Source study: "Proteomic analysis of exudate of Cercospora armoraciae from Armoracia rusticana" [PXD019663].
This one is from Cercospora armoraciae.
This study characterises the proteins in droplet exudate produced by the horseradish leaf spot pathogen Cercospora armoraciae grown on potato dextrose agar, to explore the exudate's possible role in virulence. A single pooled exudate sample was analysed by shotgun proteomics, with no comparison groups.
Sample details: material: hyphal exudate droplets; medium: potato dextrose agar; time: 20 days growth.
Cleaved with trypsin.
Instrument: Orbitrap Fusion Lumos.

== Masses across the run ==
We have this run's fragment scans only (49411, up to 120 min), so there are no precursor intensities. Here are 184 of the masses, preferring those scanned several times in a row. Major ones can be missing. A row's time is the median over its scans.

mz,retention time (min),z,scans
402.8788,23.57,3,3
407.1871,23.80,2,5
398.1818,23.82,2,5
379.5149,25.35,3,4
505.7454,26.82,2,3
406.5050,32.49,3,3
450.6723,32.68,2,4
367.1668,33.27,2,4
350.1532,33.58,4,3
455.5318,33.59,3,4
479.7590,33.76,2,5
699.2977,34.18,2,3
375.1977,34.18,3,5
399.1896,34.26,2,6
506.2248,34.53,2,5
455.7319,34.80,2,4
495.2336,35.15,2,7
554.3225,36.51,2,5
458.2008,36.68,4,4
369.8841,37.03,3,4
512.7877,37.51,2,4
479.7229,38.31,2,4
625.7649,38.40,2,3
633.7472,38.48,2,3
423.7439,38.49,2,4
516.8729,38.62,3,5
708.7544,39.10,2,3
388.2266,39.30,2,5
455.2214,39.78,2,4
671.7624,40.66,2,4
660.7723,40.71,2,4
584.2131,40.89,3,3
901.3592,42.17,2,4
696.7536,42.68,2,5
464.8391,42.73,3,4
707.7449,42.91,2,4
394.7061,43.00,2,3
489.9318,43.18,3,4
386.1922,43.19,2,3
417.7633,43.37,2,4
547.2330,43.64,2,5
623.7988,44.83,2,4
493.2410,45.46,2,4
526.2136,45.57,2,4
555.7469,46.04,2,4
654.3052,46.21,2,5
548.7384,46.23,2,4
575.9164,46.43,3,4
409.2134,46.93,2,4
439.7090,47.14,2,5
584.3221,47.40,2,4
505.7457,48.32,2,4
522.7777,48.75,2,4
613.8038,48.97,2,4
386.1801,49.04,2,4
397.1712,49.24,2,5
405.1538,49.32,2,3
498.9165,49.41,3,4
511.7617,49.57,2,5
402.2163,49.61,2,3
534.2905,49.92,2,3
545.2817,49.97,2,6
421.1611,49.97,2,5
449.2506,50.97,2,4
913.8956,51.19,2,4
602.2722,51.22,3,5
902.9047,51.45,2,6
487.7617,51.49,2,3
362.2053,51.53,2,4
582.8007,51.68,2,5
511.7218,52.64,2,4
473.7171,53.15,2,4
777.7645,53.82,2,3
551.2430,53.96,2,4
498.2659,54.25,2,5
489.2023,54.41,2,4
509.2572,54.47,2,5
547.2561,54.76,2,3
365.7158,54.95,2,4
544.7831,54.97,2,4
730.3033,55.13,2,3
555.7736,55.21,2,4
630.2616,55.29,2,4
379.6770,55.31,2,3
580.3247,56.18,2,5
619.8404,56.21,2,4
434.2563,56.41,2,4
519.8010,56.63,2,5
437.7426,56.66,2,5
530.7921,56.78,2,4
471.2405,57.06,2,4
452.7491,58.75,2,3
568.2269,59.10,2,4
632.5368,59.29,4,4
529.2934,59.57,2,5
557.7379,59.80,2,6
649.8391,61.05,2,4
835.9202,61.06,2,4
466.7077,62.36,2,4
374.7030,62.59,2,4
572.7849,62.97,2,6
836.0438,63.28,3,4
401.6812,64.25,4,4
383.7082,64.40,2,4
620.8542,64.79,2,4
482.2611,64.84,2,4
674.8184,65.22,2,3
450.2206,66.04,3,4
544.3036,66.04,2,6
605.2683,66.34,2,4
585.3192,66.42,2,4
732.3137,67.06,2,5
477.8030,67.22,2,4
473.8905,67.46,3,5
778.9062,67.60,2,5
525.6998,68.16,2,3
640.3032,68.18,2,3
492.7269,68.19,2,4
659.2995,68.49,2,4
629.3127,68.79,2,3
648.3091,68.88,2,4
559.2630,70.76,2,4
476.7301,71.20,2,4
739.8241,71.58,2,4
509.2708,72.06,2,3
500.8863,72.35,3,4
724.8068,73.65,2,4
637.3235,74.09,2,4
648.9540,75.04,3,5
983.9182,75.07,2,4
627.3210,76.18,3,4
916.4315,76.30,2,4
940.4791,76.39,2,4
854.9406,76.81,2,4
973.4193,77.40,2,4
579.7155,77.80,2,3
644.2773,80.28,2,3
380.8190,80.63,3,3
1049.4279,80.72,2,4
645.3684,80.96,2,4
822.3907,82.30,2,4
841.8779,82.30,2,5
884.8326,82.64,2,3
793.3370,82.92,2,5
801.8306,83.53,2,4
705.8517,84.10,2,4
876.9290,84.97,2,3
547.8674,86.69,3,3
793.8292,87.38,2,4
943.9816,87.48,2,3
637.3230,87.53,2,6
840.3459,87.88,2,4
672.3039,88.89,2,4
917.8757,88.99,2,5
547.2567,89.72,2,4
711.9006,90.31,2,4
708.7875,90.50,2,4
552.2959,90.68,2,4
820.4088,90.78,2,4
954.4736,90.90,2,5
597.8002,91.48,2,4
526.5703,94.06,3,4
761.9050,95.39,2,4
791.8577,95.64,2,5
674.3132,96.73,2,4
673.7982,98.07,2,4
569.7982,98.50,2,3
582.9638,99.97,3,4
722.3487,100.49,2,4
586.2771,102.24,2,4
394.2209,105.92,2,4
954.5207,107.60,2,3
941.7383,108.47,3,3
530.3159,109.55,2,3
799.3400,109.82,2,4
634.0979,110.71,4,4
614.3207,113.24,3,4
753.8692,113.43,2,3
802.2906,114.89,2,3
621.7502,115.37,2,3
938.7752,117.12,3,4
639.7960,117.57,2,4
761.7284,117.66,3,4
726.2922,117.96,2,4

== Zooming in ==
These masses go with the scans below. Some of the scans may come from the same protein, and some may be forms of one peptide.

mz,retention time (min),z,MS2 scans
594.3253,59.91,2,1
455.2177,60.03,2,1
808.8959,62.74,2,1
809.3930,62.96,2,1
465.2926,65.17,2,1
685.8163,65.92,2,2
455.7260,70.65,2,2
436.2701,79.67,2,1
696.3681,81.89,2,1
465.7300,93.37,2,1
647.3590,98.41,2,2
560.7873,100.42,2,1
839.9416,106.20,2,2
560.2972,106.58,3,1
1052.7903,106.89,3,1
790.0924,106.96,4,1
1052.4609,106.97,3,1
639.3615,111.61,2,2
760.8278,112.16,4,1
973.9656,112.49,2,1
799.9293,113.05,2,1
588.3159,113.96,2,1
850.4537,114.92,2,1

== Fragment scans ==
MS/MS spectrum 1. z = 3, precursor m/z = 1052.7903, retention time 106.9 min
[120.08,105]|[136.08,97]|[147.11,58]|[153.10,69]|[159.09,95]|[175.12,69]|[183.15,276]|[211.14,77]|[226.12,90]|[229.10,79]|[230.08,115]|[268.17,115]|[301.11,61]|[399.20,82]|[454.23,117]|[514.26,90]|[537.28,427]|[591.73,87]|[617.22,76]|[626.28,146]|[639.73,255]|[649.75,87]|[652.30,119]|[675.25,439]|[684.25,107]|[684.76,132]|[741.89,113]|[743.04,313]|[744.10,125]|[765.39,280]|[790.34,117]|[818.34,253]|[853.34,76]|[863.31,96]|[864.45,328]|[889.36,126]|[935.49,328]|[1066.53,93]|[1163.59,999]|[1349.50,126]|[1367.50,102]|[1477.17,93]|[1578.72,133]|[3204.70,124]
Explained peaks: y10 1163.59, b12-H2O 2+ 675.25, y4 537.28, y8 935.49, y7 864.45, y6 765.39, internal-PI-CO 183.15, b11-H2O 2+ 639.73, b7 818.34, y15 1578.72, b12-H2O 1349.50, b8 889.36, y5 652.30, a7 790.34, internal-PIGAD 454.23, b2 230.08, internal-PIG 268.17, b12 2+ 684.25, immonium F 120.08, b12 1367.50, immonium W 159.09, y9 1066.53, internal-PMAV 399.20, internal-PM 229.10, internal-PI 211.14, b16 2+ 853.34, y1 175.12, b3 301.11
Proposed sequence: N(+0.98)NAWGHHAC(+57.02)C(+57.02)SAPIGADGDPMAVLDTNFR picked at isotope +1
Confidence: 60%
Alternatives: NN(+0.98)AWGHHAC(+57.02)C(+57.02)SAPIGADGDPMAVLDTNFR picked at isotope +1 (confidence 30%)
From: Glucose-methanol-choline oxidoreductase N-terminal domain-containing protein (CKM354_000002600, A0A9P3FBG3, Cercospora kikuchii)

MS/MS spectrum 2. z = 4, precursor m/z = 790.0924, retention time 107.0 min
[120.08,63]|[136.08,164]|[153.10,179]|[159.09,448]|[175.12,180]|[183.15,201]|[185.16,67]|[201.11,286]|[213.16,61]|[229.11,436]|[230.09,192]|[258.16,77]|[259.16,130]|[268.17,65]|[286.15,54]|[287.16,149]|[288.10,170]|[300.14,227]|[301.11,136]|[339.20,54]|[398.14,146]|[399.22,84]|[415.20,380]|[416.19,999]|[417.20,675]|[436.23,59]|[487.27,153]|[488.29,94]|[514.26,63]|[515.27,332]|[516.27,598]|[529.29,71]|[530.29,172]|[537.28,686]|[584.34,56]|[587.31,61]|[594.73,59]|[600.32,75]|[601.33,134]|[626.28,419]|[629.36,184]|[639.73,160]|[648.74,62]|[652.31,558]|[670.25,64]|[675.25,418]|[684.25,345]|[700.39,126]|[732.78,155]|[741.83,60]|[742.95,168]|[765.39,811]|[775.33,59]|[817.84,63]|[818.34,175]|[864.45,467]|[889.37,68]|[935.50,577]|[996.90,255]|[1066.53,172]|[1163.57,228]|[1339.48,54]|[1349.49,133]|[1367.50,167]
Explained peaks: y6 765.39, y4 537.28, y8 935.50, y5 652.31, y7 864.45, immonium W 159.09, b12-H2O 2+ 675.25, b12 2+ 684.25, b19 2+ 996.90, y10 1163.57, internal-PMA 300.14, y1 175.12, b7 818.34, y9 1066.53, b12 1367.50, b11-H2O 2+ 639.73, b13 2+ 732.78, b3 301.11, b12-H2O 1349.49, b8 889.37, internal-VL-CO 185.16, internal-PIG 268.17, b15 2+ 817.84, immonium F 120.08, b11 2+ 648.74, internal-VL 213.16, y3 436.23, internal-APIG 339.20
Proposed sequence: N(+0.98)NAWGHHAC(+57.02)C(+57.02)SAPIGADGDPMAVLDTNFR picked at isotope +2
Confidence: 60%
Alternatives: NN(+0.98)AWGHHAC(+57.02)C(+57.02)SAPIGADGDPMAVLDTNFR picked at isotope +2 (confidence 25%)
From: Glucose-methanol-choline oxidoreductase N-terminal domain-containing protein (CKM354_000002600, A0A9P3FBG3, Cercospora kikuchii)

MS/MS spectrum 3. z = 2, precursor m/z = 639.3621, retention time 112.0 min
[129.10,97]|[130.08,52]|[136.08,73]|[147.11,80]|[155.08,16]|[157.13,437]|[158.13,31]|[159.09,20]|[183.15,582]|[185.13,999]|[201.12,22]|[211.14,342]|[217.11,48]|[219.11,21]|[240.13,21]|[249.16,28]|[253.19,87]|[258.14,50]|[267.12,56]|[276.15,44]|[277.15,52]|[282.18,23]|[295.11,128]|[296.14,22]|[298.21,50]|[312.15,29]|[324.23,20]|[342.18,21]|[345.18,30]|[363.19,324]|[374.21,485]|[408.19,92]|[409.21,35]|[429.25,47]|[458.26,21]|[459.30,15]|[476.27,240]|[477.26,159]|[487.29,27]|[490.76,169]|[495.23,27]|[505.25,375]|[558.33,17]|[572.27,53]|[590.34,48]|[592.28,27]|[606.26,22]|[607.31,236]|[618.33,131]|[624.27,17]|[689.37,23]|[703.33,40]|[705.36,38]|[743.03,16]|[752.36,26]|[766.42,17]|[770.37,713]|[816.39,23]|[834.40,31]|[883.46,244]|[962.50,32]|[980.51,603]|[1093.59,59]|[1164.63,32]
Explained peaks: b2 185.13, y6 770.37, y8 980.51, internal-LP-CO 183.15, internal-PIY 374.21, a2 157.13, internal-PIYM 505.25, internal-LP 211.14, y3 363.19, y7 883.46, y4 476.27, y5 607.31, y8 2+ 490.76, internal-PIYMI 618.33, internal-YM 295.11, y1-H2O 129.10, internal-IYM 408.19, y1 147.11, immonium Y 136.08, y9 1093.59, internal-YM-CO 267.12, internal-IY 277.15, y2-H2O 258.14, y2 276.15, internal-PIYMIS 705.36, y8-H2O 962.50, y10 1164.63, y3-H2O 345.18, internal-IY-CO 249.16, internal-LPIY 487.29, internal-YMIS 495.23, y6-H2O 752.36, internal-ALP 282.18, internal-IS 201.12, y4-H2O 458.26, internal-LPI 324.23
Proposed sequence: IALPIYMISEK
Confidence: 99%
From: Glucose-methanol-choline oxidoreductase N-terminal domain-containing protein (CKM354_000002600, A0A9P3FBG3, Cercospora kikuchii)

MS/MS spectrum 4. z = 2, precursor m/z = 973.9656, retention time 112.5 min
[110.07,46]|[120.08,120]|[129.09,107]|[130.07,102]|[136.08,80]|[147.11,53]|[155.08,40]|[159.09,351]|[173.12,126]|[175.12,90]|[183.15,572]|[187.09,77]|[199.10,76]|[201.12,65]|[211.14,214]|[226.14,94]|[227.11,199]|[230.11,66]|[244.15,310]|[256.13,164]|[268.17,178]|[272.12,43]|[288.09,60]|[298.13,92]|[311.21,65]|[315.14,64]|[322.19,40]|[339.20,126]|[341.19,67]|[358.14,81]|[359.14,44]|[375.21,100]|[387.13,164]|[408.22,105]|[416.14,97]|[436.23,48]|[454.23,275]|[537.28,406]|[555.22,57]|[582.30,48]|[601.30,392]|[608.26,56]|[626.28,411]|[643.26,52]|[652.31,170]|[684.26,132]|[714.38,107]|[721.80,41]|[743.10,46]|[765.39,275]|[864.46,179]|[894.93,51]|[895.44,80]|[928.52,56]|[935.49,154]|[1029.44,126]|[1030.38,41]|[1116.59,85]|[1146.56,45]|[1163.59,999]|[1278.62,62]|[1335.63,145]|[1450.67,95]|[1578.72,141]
Explained peaks: y10 1163.59, y4 537.28, internal-PIGAD 454.23, y6 765.39, y7 864.46, internal-PIG 268.17, y5 652.31, b3 256.13, y8 935.49, y12 1335.63, y15 1578.72, internal-APIG 339.20, immonium F 120.08, b5-H2O 408.22, y13 1450.67, y1 175.12, y17 2+ isotope 895.44, y11 1278.62, y17 2+ 894.93, y3 436.23, y10 2+ 582.30, y10-NH3 1146.56, y2 322.19
Proposed sequence: SAPIGADGDPMAVLDTNFR
Confidence: 99%
From: Glucose-methanol-choline oxidoreductase N-terminal domain-containing protein (CKM354_000002600, A0A9P3FBG3, Cercospora kikuchii)

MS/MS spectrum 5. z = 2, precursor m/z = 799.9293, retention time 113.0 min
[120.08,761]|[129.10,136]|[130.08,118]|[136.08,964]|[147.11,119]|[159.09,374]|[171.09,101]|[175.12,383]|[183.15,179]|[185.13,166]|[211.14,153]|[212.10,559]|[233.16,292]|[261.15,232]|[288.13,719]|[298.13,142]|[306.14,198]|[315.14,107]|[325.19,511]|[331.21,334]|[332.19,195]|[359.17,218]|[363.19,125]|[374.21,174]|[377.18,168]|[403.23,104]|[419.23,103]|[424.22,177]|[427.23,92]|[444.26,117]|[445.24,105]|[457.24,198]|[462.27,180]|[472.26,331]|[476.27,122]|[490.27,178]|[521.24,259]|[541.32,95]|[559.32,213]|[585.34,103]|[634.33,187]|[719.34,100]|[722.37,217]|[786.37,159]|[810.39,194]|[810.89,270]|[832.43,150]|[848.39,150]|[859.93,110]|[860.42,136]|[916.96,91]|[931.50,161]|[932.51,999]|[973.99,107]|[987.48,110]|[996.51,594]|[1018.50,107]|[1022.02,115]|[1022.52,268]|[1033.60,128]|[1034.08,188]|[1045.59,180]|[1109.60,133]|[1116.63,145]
Relative to scan 3, the neutral mass is about 321.13 Da heavier. The peaks in common include that scan's y1, y3 and y4.
Explained peaks: y8-CH4SO 932.51, immonium Y 136.08, immonium F 120.08, b3-H2O 288.13, y8 996.51, b5-H2O 472.26, internal-PIYM(+15.99) 521.24, y6-CH4SO 722.37, b3 306.14, internal-PIYM(+15.99)I 634.33, a5 462.27, y9-CH4SO 1045.59, b5 490.27, internal-PIY 374.21, y6 786.37, y10-CH4SO 1116.63, y9 1109.60, y3 363.19, y4 476.27, y1 147.11, b4 419.23, b6-H2O 585.34
Proposed sequence: GTFIALPIYM(+15.99)ISEK
Confidence: 99%
From: Glucose-methanol-choline oxidoreductase N-terminal domain-containing protein (CKM354_000002600, A0A9P3FBG3, Cercospora kikuchii)

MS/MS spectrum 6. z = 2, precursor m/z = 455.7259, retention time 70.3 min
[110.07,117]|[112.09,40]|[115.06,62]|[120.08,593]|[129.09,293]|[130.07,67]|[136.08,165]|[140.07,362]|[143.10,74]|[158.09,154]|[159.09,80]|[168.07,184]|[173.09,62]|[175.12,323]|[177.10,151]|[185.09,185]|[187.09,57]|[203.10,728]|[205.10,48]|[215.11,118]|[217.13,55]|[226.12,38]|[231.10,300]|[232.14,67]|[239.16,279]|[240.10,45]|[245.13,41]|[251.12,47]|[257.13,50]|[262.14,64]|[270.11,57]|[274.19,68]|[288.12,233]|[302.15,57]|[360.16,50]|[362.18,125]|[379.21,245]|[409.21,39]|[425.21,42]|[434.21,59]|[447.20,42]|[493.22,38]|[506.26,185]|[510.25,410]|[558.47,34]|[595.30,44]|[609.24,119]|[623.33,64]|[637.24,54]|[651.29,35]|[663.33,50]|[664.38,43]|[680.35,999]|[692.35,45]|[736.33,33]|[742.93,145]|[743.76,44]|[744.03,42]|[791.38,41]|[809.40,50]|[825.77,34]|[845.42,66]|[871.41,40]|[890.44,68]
Explained peaks: y6 680.35, a2 203.10, immonium F 120.08, y4 510.25, y1 175.12, b2 231.10, y3 379.21, b3 288.12, y1-NH3 158.09, internal-FG-CO 177.10, y3-NH3 362.18, y2-NH3 215.11, y2 232.14, y5 623.33, b3-H2O 270.11, internal-GLM 302.15, internal-LM-CO 217.13, y7 809.40, internal-FG 205.10, internal-LM 245.13, y7-H2O 791.38, immonium R-NH3 112.09, y4-NH3 493.22, b7 736.33
Proposed sequence: TEGLMFGR
Confidence: 99%
From: Glucose-methanol-choline oxidoreductase N-terminal domain-containing protein (CKM354_000002600, A0A9P3FBG3, Cercospora kikuchii)

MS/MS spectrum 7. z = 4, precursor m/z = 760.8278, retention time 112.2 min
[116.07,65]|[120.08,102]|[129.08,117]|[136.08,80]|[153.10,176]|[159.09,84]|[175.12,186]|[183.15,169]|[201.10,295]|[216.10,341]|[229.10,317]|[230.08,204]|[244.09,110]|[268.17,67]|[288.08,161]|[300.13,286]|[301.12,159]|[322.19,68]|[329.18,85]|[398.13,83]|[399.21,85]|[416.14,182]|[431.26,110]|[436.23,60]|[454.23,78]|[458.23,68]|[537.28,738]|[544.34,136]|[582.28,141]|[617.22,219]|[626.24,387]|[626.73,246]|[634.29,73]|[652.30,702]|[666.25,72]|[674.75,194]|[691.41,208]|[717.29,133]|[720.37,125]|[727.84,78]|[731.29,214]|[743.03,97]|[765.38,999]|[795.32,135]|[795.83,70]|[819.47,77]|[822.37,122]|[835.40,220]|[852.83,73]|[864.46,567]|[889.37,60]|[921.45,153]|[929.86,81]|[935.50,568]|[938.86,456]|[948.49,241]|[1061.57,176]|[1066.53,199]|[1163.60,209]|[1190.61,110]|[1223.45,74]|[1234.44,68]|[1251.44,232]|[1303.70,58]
Relative to scan 4, this peptide measures about 1093.37 Da heavier. Recurring here: that scan's y2, y3, y4, y5, y6, y7, y8 and y10.
Explained peaks: y6 765.38, y4 537.28, y5 652.30, y8 935.50, y7 864.46, y10 1163.60, y9 1066.53, y1 175.12, internal-DGD 288.08, y18-H2O 2+ 921.45, internal-GAD 244.09, immonium F 120.08, immonium W 159.09, internal-PIGAD 454.23, y5-H2O 634.29, b12-H2O 2+ 666.25, b15 2+ 795.83, y2 322.19, internal-PIG 268.17, y3 436.23
Proposed sequence: NAWGHHAC(+57.02)C(+57.02)SAPIGADGDPMAVLDTNFR
Confidence: 90%
From: Glucose-methanol-choline oxidoreductase N-terminal domain-containing protein (CKM354_000002600, A0A9P3FBG3, Cercospora kikuchii)

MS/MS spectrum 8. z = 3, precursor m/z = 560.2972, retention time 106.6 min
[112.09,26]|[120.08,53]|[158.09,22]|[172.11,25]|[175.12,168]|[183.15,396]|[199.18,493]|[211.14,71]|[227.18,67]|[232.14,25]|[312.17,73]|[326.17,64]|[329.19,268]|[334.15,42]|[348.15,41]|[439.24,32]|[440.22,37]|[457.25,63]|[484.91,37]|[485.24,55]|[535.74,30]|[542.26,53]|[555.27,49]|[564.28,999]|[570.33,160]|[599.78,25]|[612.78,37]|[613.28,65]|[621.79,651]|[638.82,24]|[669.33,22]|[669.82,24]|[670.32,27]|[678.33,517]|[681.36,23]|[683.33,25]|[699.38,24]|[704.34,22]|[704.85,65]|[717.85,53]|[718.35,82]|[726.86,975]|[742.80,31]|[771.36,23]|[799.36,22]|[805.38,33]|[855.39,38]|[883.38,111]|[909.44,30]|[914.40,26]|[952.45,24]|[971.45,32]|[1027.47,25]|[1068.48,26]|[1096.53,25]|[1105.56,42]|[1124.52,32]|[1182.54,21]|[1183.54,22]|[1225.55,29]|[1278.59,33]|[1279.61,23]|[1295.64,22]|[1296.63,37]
Explained peaks: y13 2+ 726.86, y11 2+ 621.79, y12 2+ 678.33, a2 199.18, internal-IP-CO 183.15, y3 329.19, y1 175.12, y5 570.33, y13-NH3 2+ 718.35, y3-NH3 312.17, internal-IP 211.14, b2 227.18, y11-NH3 2+ 613.28, y4 457.25, y13 3+ isotope 485.24, y13-H2O 2+ 717.85, immonium F 120.08, y10 1105.56, internal-PLD(+21.98) 348.15, y13 3+ 484.91, y11-H2O 2+ 612.78, y4-NH3 440.22, y4-H2O 439.24, y11-NH3 1225.55, y12-NH3 2+ isotope 670.32, immonium R-NH3 112.09, y2 232.14, y12-NH3 2+ 669.82, y6 699.38, y6-H2O 681.36, y1-NH3 158.09, y12-H2O 2+ 669.33
Proposed sequence: LIPLDGTFTEIQPGR + a sodium ion in place of a proton (+21.982 Da) (site open)
Confidence: 90%
From: Glucose-methanol-choline oxidoreductase N-terminal domain-containing protein (CKM354_000002600, A0A9P3FBG3, Cercospora kikuchii)

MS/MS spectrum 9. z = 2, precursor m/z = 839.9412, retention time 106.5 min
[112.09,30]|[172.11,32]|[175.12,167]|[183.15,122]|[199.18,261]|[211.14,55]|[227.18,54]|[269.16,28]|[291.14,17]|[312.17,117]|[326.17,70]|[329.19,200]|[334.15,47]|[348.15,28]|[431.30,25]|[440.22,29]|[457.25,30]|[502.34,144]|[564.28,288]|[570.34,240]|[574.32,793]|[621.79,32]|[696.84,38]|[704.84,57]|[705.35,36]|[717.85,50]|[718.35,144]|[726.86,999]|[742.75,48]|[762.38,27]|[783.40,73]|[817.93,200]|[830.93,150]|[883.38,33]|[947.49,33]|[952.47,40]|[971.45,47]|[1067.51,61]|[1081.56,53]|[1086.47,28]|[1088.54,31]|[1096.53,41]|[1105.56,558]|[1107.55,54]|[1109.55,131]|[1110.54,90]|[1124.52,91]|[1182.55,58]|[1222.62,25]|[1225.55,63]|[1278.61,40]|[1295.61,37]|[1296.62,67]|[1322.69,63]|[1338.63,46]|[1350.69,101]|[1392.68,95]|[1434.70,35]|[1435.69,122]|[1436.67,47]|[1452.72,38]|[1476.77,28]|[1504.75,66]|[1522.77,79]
The same neutral mass as scan 8, at another charge and at about the same time. Recurring here: that scan's b2, y1, y3, y4, y5, y10, y11 2+ and y13 2+.
Explained peaks: y13 2+ 726.86, b5 574.32, y10 1105.56, a2 199.18, y5 570.34, y3 329.19, y1 175.12, precursor-H2O 2+ 830.93, y13-NH3 2+ 718.35, b10 1109.55, y13-NH3 1435.69, internal-IP-CO 183.15, y3-NH3 312.17, b12 1350.69, y14 2+ 783.40, b14 1504.75, a12 1322.69, y11-NH3 1225.55, internal-IP 211.14, b2 227.18, a10 1081.56, y13-H2O 2+ 717.85, y12-NH3 1338.63, y13 1452.72, y13-H2O 1434.70, y8 947.49, y11 2+ 621.79, y10-NH3 1088.54, y4 457.25, immonium R-NH3 112.09, y4-NH3 440.22, internal-PLD(+21.98) 348.15, a14 1476.77, b11 1222.62
Proposed sequence: LIPLDGTFTEIQPGR and a sodium ion in place of a proton (+21.982 Da), position not fixed by the fragments
Confidence: 90%
From: Glucose-methanol-choline oxidoreductase N-terminal domain-containing protein (CKM354_000002600, A0A9P3FBG3, Cercospora kikuchii)

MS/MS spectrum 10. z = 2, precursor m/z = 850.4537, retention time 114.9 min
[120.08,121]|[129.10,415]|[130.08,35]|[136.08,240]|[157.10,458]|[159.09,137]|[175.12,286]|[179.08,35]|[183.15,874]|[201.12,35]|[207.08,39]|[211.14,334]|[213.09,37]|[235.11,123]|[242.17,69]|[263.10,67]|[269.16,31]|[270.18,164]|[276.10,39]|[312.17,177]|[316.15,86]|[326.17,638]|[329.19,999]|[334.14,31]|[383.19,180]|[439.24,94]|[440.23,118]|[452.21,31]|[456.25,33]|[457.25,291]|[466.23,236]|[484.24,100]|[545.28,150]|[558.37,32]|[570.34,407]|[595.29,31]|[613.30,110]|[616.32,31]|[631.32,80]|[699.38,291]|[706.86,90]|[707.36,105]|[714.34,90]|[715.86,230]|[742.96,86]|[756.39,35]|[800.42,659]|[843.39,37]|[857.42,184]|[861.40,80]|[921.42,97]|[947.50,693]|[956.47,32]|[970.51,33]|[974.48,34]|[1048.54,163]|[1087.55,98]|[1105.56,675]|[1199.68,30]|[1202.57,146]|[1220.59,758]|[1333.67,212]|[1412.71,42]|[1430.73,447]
Compared with scan 8, this peptide measures about 21.02 Da heavier. Shared peaks include scan 8's y1, y3, y4, y5, y6 and y10.
Explained peaks: y3 329.19, internal-IP-CO 183.15, y11 1220.59, y8 947.50, y10 1105.56, y7 800.42, internal-PLD 326.17, b1 157.10, y13 1430.73, a1 129.10, y5 570.34, internal-IP 211.14, y6 699.38, y4 457.25, y1 175.12, y13 2+ 715.86, y12 1333.67, internal-PLDG 383.19, y3-NH3 312.17, b2 270.18, y9 1048.54, y11-H2O 1202.57, immonium F 120.08, y4-NH3 440.23, y13-H2O 2+ isotope 707.36, internal-PLDGT 484.24, y10-H2O 1087.55, y4-H2O 439.24, y13-H2O 2+ 706.86, y13-H2O 1412.71
Proposed sequence: (+43.01)-LIPLDGTFTEIQPGR
Confidence: 85%
From: Glucose-methanol-choline oxidoreductase N-terminal domain-containing protein (CKM354_000002600, A0A9P3FBG3, Cercospora kikuchii)

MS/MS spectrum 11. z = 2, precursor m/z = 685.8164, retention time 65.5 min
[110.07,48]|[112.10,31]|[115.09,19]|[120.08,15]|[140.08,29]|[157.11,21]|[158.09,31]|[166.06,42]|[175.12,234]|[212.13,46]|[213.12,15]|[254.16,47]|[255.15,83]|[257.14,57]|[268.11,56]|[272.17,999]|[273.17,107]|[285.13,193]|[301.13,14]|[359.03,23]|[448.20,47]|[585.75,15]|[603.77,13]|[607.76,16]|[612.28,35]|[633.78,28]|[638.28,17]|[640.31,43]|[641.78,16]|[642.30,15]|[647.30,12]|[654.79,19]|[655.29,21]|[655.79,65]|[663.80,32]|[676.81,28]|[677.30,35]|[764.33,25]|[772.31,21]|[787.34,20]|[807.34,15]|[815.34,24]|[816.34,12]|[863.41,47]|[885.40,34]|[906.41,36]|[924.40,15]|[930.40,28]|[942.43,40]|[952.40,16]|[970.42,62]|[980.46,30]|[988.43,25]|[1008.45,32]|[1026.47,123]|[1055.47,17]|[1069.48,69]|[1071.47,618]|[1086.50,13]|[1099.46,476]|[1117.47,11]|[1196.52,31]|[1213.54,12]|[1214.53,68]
Explained peaks: none
Proposed sequence: no reliable match

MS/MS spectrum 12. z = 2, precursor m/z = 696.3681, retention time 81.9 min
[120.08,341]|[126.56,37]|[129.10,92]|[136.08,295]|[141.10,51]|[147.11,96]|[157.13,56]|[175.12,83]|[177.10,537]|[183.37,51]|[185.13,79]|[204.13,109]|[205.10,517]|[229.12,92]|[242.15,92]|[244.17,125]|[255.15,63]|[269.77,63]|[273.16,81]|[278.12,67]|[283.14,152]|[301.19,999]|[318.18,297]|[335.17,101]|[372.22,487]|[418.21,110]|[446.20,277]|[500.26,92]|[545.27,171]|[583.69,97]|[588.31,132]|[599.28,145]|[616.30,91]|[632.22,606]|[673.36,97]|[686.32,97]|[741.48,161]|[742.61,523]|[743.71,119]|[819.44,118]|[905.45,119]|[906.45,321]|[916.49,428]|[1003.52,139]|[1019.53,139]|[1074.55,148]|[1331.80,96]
Explained peaks: y3 301.19, a2 177.10, b2 205.10, y4 372.22, y9 916.49, immonium F 120.08, b3 318.18, immonium Y 136.08, internal-PANY 446.20, internal-PANYV 545.27, internal-PAN 283.14, y11 1074.55, y10 1003.52, y8 819.44, y2 204.13, y1 147.11, y1-H2O 129.10, internal-IA 185.13, internal-NY 278.12, internal-IA-CO 157.13
Proposed sequence: GFIASPANYVAPGK
Confidence: 99%
From: Glutathione hydrolase (CKM354_001226600, A0A9P3FLN1, Cercospora kikuchii)

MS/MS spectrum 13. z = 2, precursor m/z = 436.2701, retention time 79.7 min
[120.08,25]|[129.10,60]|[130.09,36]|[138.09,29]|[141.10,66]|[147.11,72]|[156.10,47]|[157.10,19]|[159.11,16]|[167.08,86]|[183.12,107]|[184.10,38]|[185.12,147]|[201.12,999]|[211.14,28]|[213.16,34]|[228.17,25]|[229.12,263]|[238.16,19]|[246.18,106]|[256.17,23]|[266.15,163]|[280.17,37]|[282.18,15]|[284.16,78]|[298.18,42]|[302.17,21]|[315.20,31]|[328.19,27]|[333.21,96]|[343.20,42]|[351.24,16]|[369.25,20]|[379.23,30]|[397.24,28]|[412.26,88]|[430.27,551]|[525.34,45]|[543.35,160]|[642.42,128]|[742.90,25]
Explained peaks: a2 201.12, y4 430.27, b2 229.12, internal-PSV-H2O 266.15, y5 543.35, y6 642.42, y2 246.18, y3 333.21, y4-H2O 412.26, internal-PSV 284.16, y1 147.11, y1-H2O 129.10, y5-H2O 525.34, internal-LPS 298.18, internal-LPS-H2O 280.17, y1-NH3 130.09, internal-LV 213.16, y3-H2O 315.20, internal-VLPS 397.24, b3 328.19, y2-H2O 228.17, y7-H2O 2+ 369.25
Proposed sequence: DLVLPSVK picked at isotope +1
Confidence: 99%
From: Glutathione hydrolase (CKM354_001226600, A0A9P3FLN1, Cercospora kikuchii)

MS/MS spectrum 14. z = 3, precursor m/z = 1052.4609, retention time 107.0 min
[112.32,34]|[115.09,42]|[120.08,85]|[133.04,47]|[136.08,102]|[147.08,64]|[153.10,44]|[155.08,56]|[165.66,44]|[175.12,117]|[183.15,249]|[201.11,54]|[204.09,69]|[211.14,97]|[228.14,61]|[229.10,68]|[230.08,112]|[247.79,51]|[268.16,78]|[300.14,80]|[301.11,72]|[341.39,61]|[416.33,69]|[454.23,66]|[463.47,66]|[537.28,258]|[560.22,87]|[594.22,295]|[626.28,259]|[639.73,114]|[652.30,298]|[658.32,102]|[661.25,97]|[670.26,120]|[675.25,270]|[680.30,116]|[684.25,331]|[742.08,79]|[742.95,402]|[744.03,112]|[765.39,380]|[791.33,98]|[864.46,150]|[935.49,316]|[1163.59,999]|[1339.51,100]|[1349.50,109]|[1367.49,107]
Relative to scan 7, the neutral mass is about 115.08 Da heavier. The peaks in common include that scan's y1, y4, y5, y6, y7, y8 and y10.
Explained peaks: y10 1163.59, y6 765.39, b12 2+ 684.25, y8 935.49, y5 652.30, b12-H2O 2+ 675.25, y4 537.28, internal-PI-CO 183.15, y7 864.46, y1 175.12, b11-H2O 2+ 639.73, b2 230.08, b12-H2O 1349.50, b12 1367.49, a12 1339.51, internal-PI 211.14, immonium F 120.08, internal-PMA 300.14, internal-PIG 268.16, b3 301.11, internal-PM 229.10, internal-PIGAD 454.23, internal-PM-CO 201.11, immonium C(cam) 133.04
Proposed sequence: N(+0.98)NAWGHHAC(+57.02)C(+57.02)SAPIGADGDPMAVLDTNFR
Confidence: 50%
Alternatives: NN(+0.98)AWGHHAC(+57.02)C(+57.02)SAPIGADGDPMAVLDTNFR (confidence 35%)
From: Glucose-methanol-choline oxidoreductase N-terminal domain-containing protein (CKM354_000002600, A0A9P3FBG3, Cercospora kikuchii)

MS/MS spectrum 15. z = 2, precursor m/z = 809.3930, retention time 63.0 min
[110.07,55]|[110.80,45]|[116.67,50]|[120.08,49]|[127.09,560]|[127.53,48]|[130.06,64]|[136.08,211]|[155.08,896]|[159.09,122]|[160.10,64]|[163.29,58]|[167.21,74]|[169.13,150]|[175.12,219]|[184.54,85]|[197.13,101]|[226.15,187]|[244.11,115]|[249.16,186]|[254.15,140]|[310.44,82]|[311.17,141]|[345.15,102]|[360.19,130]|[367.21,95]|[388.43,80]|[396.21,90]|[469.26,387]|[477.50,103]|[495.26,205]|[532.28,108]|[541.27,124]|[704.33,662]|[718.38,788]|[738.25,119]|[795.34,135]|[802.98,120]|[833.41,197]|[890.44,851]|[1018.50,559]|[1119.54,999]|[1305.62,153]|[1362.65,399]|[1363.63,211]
Explained peaks: y10 1119.54, b2 155.08, y8 890.44, y6 718.38, a2 127.09, y9 1018.50, y12 1362.65, y1 175.12, y7 833.41, a3 226.15, y11 1305.62, internal-PV-CO 169.13, b4 311.17, b3 254.15, immonium W 159.09, internal-GW 244.11, y4 532.28, internal-PV 197.13
Proposed sequence: GPVGWTQGDSVQQTR picked at isotope +2
Confidence: 90%
From: glucan 1,3-beta-glucosidase (CKM354_000530100, A0A9P3CHE5, Cercospora kikuchii)

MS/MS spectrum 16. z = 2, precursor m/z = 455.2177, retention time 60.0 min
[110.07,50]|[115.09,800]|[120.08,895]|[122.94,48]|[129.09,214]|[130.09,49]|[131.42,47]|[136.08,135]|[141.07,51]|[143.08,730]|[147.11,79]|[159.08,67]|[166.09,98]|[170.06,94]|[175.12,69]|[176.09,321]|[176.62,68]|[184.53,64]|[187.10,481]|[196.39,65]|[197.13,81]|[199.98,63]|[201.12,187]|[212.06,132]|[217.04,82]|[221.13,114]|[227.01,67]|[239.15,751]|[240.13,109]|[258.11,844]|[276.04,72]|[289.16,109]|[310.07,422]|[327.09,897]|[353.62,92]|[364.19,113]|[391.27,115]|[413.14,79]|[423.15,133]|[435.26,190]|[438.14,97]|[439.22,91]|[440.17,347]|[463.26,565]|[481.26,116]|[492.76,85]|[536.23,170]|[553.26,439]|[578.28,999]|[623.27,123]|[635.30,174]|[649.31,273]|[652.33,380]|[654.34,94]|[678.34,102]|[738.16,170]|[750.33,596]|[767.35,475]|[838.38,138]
Explained peaks: y3 327.09, a2 115.09, b2 143.08, y7-NH3 750.33, y7 767.35, y5 553.26, y3-NH3 310.07, y6 652.33, y4 440.17, y6-NH3 635.30, y5-NH3 536.23, y8 838.38, y4-NH3 423.15
Proposed sequence: AADVIINGD + a sodium ion in place of a proton (+21.982 Da) (site open)
Confidence: 90%
From: Glucose-methanol-choline oxidoreductase N-terminal domain-containing protein (CKM354_000002600, A0A9P3FBG3, Cercospora kikuchii)

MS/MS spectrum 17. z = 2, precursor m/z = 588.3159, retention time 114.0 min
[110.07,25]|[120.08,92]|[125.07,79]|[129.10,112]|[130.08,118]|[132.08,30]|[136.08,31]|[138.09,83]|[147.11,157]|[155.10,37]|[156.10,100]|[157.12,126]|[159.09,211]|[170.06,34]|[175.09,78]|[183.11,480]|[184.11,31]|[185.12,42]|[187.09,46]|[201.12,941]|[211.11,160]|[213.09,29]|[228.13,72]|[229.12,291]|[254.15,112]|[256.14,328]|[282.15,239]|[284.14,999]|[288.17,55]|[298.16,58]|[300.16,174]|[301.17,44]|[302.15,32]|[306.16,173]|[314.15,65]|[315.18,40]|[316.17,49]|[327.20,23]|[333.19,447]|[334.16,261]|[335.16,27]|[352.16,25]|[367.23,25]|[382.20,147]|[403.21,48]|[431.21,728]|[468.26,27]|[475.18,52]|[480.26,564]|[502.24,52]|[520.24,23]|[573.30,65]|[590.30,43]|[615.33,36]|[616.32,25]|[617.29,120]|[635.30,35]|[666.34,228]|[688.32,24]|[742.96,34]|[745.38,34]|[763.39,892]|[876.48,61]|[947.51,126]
Explained peaks: internal-PW 284.14, a2 201.12, y5 763.39, internal-PWF 431.21, y3 480.26, y2 333.19, internal-PW-CO 256.14, b2 229.12, b3-H2O 282.15, y4 666.34, b3 300.16, y1 147.11, y5 2+ 382.20, y7 947.51, internal-PWFW 617.29, y1-H2O 129.10, immonium F 120.08, y6 876.48, y2-NH3 316.17, y2-H2O 315.18, internal-ALPW 468.26, internal-WFW 520.24
Proposed sequence: EVALPWFWK
Confidence: 99%
From: Uncharacterized protein (CKM354_000963400, A0A9P3CPG3, Cercospora kikuchii)

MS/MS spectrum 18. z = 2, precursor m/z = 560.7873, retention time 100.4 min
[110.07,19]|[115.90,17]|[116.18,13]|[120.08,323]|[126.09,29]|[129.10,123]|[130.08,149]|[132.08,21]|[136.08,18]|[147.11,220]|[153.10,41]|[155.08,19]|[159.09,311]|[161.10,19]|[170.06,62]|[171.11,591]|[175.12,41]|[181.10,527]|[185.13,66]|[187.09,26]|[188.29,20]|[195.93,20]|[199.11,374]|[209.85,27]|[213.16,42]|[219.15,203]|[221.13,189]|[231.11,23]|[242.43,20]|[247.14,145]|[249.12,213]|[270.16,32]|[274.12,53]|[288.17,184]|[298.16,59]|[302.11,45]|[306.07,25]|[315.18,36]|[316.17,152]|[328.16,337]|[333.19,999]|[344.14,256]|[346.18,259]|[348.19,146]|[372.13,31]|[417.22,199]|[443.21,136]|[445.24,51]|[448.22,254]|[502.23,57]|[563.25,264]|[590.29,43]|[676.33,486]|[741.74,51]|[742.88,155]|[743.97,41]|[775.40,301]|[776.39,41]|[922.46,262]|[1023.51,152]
Explained peaks: y2 333.19, a2 171.11, b2-H2O 181.10, y5 676.33, b2 199.11, b3-H2O 328.16, immonium F 120.08, immonium W 159.09, y6 775.40, y4 563.25, y7 922.46, b3 346.18, internal-LDD 344.14, y3 448.22, y1 147.11, internal-TF 249.12, internal-FV-CO 219.15, internal-TF-CO 221.13, y8 1023.51, y2-NH3 316.17, internal-TFV 348.19, internal-FV 247.14, internal-VLDD 443.21, y1-H2O 129.10, internal-DW-CO 274.12, b4 445.24, internal-DW 302.11, internal-VL 213.16, y2-H2O 315.18, internal-TF-H2O 231.11
Proposed sequence: PTFVLDDWK
Confidence: 99%
From: Uncharacterized protein (CKM354_000963400, A0A9P3CPG3, Cercospora kikuchii)

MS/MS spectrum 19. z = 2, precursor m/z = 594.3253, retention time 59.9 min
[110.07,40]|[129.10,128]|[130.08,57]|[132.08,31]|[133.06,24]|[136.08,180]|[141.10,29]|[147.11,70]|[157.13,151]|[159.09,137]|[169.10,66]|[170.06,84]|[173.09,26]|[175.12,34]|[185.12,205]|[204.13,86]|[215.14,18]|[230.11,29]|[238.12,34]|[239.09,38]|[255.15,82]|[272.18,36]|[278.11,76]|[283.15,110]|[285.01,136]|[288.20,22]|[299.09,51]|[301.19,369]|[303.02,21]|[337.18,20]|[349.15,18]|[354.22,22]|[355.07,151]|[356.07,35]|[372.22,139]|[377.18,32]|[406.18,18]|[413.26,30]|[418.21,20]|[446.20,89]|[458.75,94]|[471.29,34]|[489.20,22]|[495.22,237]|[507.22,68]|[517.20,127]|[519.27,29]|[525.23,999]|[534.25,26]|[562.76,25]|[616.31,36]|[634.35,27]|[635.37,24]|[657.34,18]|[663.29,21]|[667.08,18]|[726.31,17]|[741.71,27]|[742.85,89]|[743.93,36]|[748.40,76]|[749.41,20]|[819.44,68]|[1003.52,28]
Relative to scan 12, the neutral mass is about 204.09 Da lighter. The peaks in common include scan 12's y1, y2, y3, y4, y8 and y10.
Explained peaks: y3 301.19, immonium Y 136.08, y4 372.22, y1-H2O 129.10, y9 2+ 458.75, internal-PANY 446.20, y2 204.13, y7 748.40, y1 147.11, y8 819.44, internal-PANYVA 616.31, y5 471.29, internal-NYV 377.18, y10 1003.52, internal-ANY 349.15
Proposed sequence: IASPANYVAPGK
Confidence: 99%
From: Glutathione hydrolase (CKM354_001226600, A0A9P3FLN1, Cercospora kikuchii)

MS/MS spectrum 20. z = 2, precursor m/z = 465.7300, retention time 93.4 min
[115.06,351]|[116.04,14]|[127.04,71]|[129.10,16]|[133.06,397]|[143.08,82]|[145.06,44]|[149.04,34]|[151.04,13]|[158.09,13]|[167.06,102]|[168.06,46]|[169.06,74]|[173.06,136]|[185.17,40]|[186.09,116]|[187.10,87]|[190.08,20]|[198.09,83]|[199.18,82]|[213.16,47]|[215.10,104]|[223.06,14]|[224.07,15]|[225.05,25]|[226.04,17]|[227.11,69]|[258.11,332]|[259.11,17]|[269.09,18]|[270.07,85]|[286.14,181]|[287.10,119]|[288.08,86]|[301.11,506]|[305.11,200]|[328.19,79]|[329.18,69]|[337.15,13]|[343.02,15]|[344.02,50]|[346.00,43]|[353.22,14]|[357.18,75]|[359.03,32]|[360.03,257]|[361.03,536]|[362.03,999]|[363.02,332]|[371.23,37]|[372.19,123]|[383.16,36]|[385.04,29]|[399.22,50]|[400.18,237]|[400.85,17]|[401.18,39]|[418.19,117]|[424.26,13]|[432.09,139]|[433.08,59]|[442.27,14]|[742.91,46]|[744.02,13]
Explained peaks: b3 301.11, b4 400.18, y3 305.11, internal-ADV 286.14, y2-H2O 173.06, a4 372.19, y4 418.19, b2 186.09, y3-NH3 288.08, internal-DVI 328.19, internal-ADVI 399.22, a2 158.09
Proposed sequence: (+43.01)-AADVIINGD
Confidence: 85%
From: Glucose-methanol-choline oxidoreductase N-terminal domain-containing protein (CKM354_000002600, A0A9P3FBG3, Cercospora kikuchii)

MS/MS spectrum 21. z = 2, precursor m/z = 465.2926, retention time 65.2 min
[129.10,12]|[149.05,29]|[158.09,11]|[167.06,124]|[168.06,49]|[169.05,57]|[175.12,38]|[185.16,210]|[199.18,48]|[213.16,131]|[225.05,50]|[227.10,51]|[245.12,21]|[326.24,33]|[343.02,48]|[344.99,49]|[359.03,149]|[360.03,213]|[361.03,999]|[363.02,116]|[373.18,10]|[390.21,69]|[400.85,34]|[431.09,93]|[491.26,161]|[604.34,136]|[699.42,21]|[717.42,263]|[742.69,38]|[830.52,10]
Explained peaks: y7 717.42, a2 185.16, y5 491.26, y6 604.34, b2 213.16, y4 390.21, y1 175.12, b3 326.24, y7-H2O 699.42, y2-NH3 245.12, y1-NH3 158.09, y4-NH3 373.18, y8 830.52
Proposed sequence: VILLTGASR
Confidence: 99%
From: Ketoreductase domain-containing protein (CKM354_000117800, A0A9P3FBP6, Cercospora kikuchii)

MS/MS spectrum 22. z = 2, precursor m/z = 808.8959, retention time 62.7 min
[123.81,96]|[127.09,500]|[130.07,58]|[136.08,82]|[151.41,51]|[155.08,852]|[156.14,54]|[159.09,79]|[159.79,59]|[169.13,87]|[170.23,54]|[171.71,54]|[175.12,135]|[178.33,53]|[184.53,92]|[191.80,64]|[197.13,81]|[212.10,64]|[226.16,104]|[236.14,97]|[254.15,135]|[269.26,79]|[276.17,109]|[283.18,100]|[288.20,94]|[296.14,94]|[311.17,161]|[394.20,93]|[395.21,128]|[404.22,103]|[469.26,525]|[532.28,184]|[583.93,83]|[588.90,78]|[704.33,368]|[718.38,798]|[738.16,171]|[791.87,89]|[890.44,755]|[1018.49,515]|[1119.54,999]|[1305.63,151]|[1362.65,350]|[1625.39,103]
Explained peaks: y10 1119.54, b2 155.08, y6 718.38, y8 890.44, y9 1018.49, a2 127.09, y12 1362.65, y4 532.28, b4 311.17, y11 1305.63, y1 175.12, b3 254.15, y2 276.17, a3 226.16, y3 404.22, a4 283.18, b3-H2O 236.14, internal-PV-CO 169.13, internal-PV 197.13, immonium W 159.09
Proposed sequence: GPVGWTQGDSVQQTR picked at isotope +1
Confidence: 99%
From: glucan 1,3-beta-glucosidase (CKM354_000530100, A0A9P3CHE5, Cercospora kikuchii)

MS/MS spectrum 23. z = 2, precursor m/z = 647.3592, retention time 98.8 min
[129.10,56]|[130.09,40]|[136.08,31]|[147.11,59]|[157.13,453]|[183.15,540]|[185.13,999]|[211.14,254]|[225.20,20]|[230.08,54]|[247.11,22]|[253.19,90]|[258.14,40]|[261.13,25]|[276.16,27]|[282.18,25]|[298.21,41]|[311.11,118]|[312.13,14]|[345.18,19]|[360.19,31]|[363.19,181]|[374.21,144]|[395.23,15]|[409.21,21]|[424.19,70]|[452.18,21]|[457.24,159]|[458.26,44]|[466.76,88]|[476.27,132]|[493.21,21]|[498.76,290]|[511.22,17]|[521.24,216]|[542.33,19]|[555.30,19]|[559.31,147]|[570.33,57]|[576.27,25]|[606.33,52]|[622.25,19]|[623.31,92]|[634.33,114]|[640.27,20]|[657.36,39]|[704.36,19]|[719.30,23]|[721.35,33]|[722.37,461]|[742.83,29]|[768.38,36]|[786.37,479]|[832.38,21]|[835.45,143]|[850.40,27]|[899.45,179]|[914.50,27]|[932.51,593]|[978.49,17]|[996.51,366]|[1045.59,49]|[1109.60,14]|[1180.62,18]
Compared with scan 3, this peptide measures about 15.99 Da heavier. Recurring here: that scan's b2, y1, y2, y3 and y4. Shifted by that mass, divided by the ion's charge: scan 3's y5 to 623.31, y6 to 786.37, y7 to 899.45, y8 to 996.51, y8 2+ to 498.76.
Explained peaks: b2 185.13, y8-CH4SO 932.51, internal-LP-CO 183.15, y6 786.37, y6-CH4SO 722.37, a2 157.13, y8 996.51, y8 2+ 498.76, internal-LP 211.14, internal-PIYM(+15.99) 521.24, y3 363.19, y7 899.45, y5-CH4SO 559.31, internal-PIY 374.21, y7-CH4SO 835.45, y4 476.27, internal-YM(+15.99) 311.11, internal-PIYM(+15.99)I 634.33, y5 623.31, y8-CH4SO 2+ 466.76, internal-IYM(+15.99) 424.19, y1 147.11, y1-H2O 129.10, y9-CH4SO 1045.59, y4-H2O 458.26, b3 298.21, y1-NH3 130.09, y2-H2O 258.14, immonium Y 136.08, y2 276.16, internal-ALP 282.18, internal-M(+15.99)I 261.13, y3-H2O 345.18, y9 2+ 555.30, y10 1180.62, y8-H2O 978.49, internal-YM(+15.99)IS 511.22
Proposed sequence: IALPIYM(+15.99)ISEK
Confidence: 99%
From: Glucose-methanol-choline oxidoreductase N-terminal domain-containing protein (CKM354_000002600, A0A9P3FBG3, Cercospora kikuchii)

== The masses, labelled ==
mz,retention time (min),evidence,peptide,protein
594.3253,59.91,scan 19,IASPANYVAPGK,Glutathione hydrolase (A0A9P3FLN1)
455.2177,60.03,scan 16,AADVIINGD with a sodium ion in place of a proton (+21.982 Da) (unlocalised),Glucose-methanol-choline oxidoreductase N-terminal domain-containing protein (A0A9P3FBG3)
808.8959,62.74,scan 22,GPVGWTQGDSVQQTR picked at isotope +1,"glucan 1,3-beta-glucosidase (A0A9P3CHE5)"
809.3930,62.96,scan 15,GPVGWTQGDSVQQTR picked at isotope +2,"glucan 1,3-beta-glucosidase (A0A9P3CHE5)"
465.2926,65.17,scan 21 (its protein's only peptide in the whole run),VILLTGASR,Ketoreductase domain-containing protein (A0A9P3FBP6) (rests on one peptide)
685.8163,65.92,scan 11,unlabelled,-
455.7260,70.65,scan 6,TEGLMFGR,Glucose-methanol-choline oxidoreductase N-terminal domain-containing protein (A0A9P3FBG3)
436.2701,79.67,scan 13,DLVLPSVK picked at isotope +1,Glutathione hydrolase (A0A9P3FLN1)
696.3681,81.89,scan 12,GFIASPANYVAPGK,Glutathione hydrolase (A0A9P3FLN1)
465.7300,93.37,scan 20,(+43.01)-AADVIINGD,Glucose-methanol-choline oxidoreductase N-terminal domain-containing protein (A0A9P3FBG3)
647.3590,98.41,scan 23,IALPIYM(+15.99)ISEK,Glucose-methanol-choline oxidoreductase N-terminal domain-containing protein (A0A9P3FBG3)
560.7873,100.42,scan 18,PTFVLDDWK,Uncharacterized protein (A0A9P3CPG3)
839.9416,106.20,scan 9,LIPLDGTFTEIQPGR with a sodium ion in place of a proton (+21.982 Da); the site is not settled,Glucose-methanol-choline oxidoreductase N-terminal domain-containing protein (A0A9P3FBG3)
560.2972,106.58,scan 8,"LIPLDGTFTEIQPGR, carrying a sodium ion in place of a proton (+21.982 Da) at an undetermined site",Glucose-methanol-choline oxidoreductase N-terminal domain-containing protein (A0A9P3FBG3)
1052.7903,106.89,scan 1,N(+0.98)NAWGHHAC(+57.02)C(+57.02)SAPIGADGDPMAVLDTNFR picked at isotope +1 (uncertain),Glucose-methanol-choline oxidoreductase N-terminal domain-containing protein (A0A9P3FBG3)
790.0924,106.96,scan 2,N(+0.98)NAWGHHAC(+57.02)C(+57.02)SAPIGADGDPMAVLDTNFR picked at isotope +2 (uncertain),Glucose-methanol-choline oxidoreductase N-terminal domain-containing protein (A0A9P3FBG3)
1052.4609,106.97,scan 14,N(+0.98)NAWGHHAC(+57.02)C(+57.02)SAPIGADGDPMAVLDTNFR (uncertain),Glucose-methanol-choline oxidoreductase N-terminal domain-containing protein (A0A9P3FBG3)
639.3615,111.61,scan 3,IALPIYMISEK,Glucose-methanol-choline oxidoreductase N-terminal domain-containing protein (A0A9P3FBG3)
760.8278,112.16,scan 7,NAWGHHAC(+57.02)C(+57.02)SAPIGADGDPMAVLDTNFR,Glucose-methanol-choline oxidoreductase N-terminal domain-containing protein (A0A9P3FBG3)
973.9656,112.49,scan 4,SAPIGADGDPMAVLDTNFR,Glucose-methanol-choline oxidoreductase N-terminal domain-containing protein (A0A9P3FBG3)
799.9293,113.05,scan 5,GTFIALPIYM(+15.99)ISEK,Glucose-methanol-choline oxidoreductase N-terminal domain-containing protein (A0A9P3FBG3)
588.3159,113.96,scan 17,EVALPWFWK,Uncharacterized protein (A0A9P3CPG3)
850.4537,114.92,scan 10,(+43.01)-LIPLDGTFTEIQPGR,Glucose-methanol-choline oxidoreductase N-terminal domain-containing protein (A0A9P3FBG3)

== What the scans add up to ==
- Scans 1, 2, 3, 4, 5, 6, 7, 8, 9, 10, 14, 16, 20 and 23: 8 peptides of Glucose-methanol-choline oxidoreductase N-terminal domain-containing protein (CKM354_000002600, A0A9P3FBG3, Cercospora kikuchii). These scans cover residues 556-563, 569-583, 597-625 and 645-667 of its 667 residues.
- Scans 12, 13 and 19: 3 peptides of Glutathione hydrolase (CKM354_001226600, A0A9P3FLN1, Cercospora kikuchii). These scans cover residues 151-158 and 435-448 of its 572 residues.
- Scans 17 and 18: 2 peptides of Uncharacterized protein (CKM354_000963400, A0A9P3CPG3, Cercospora kikuchii). These scans cover residues 266-274 and 284-292 of its 417 residues.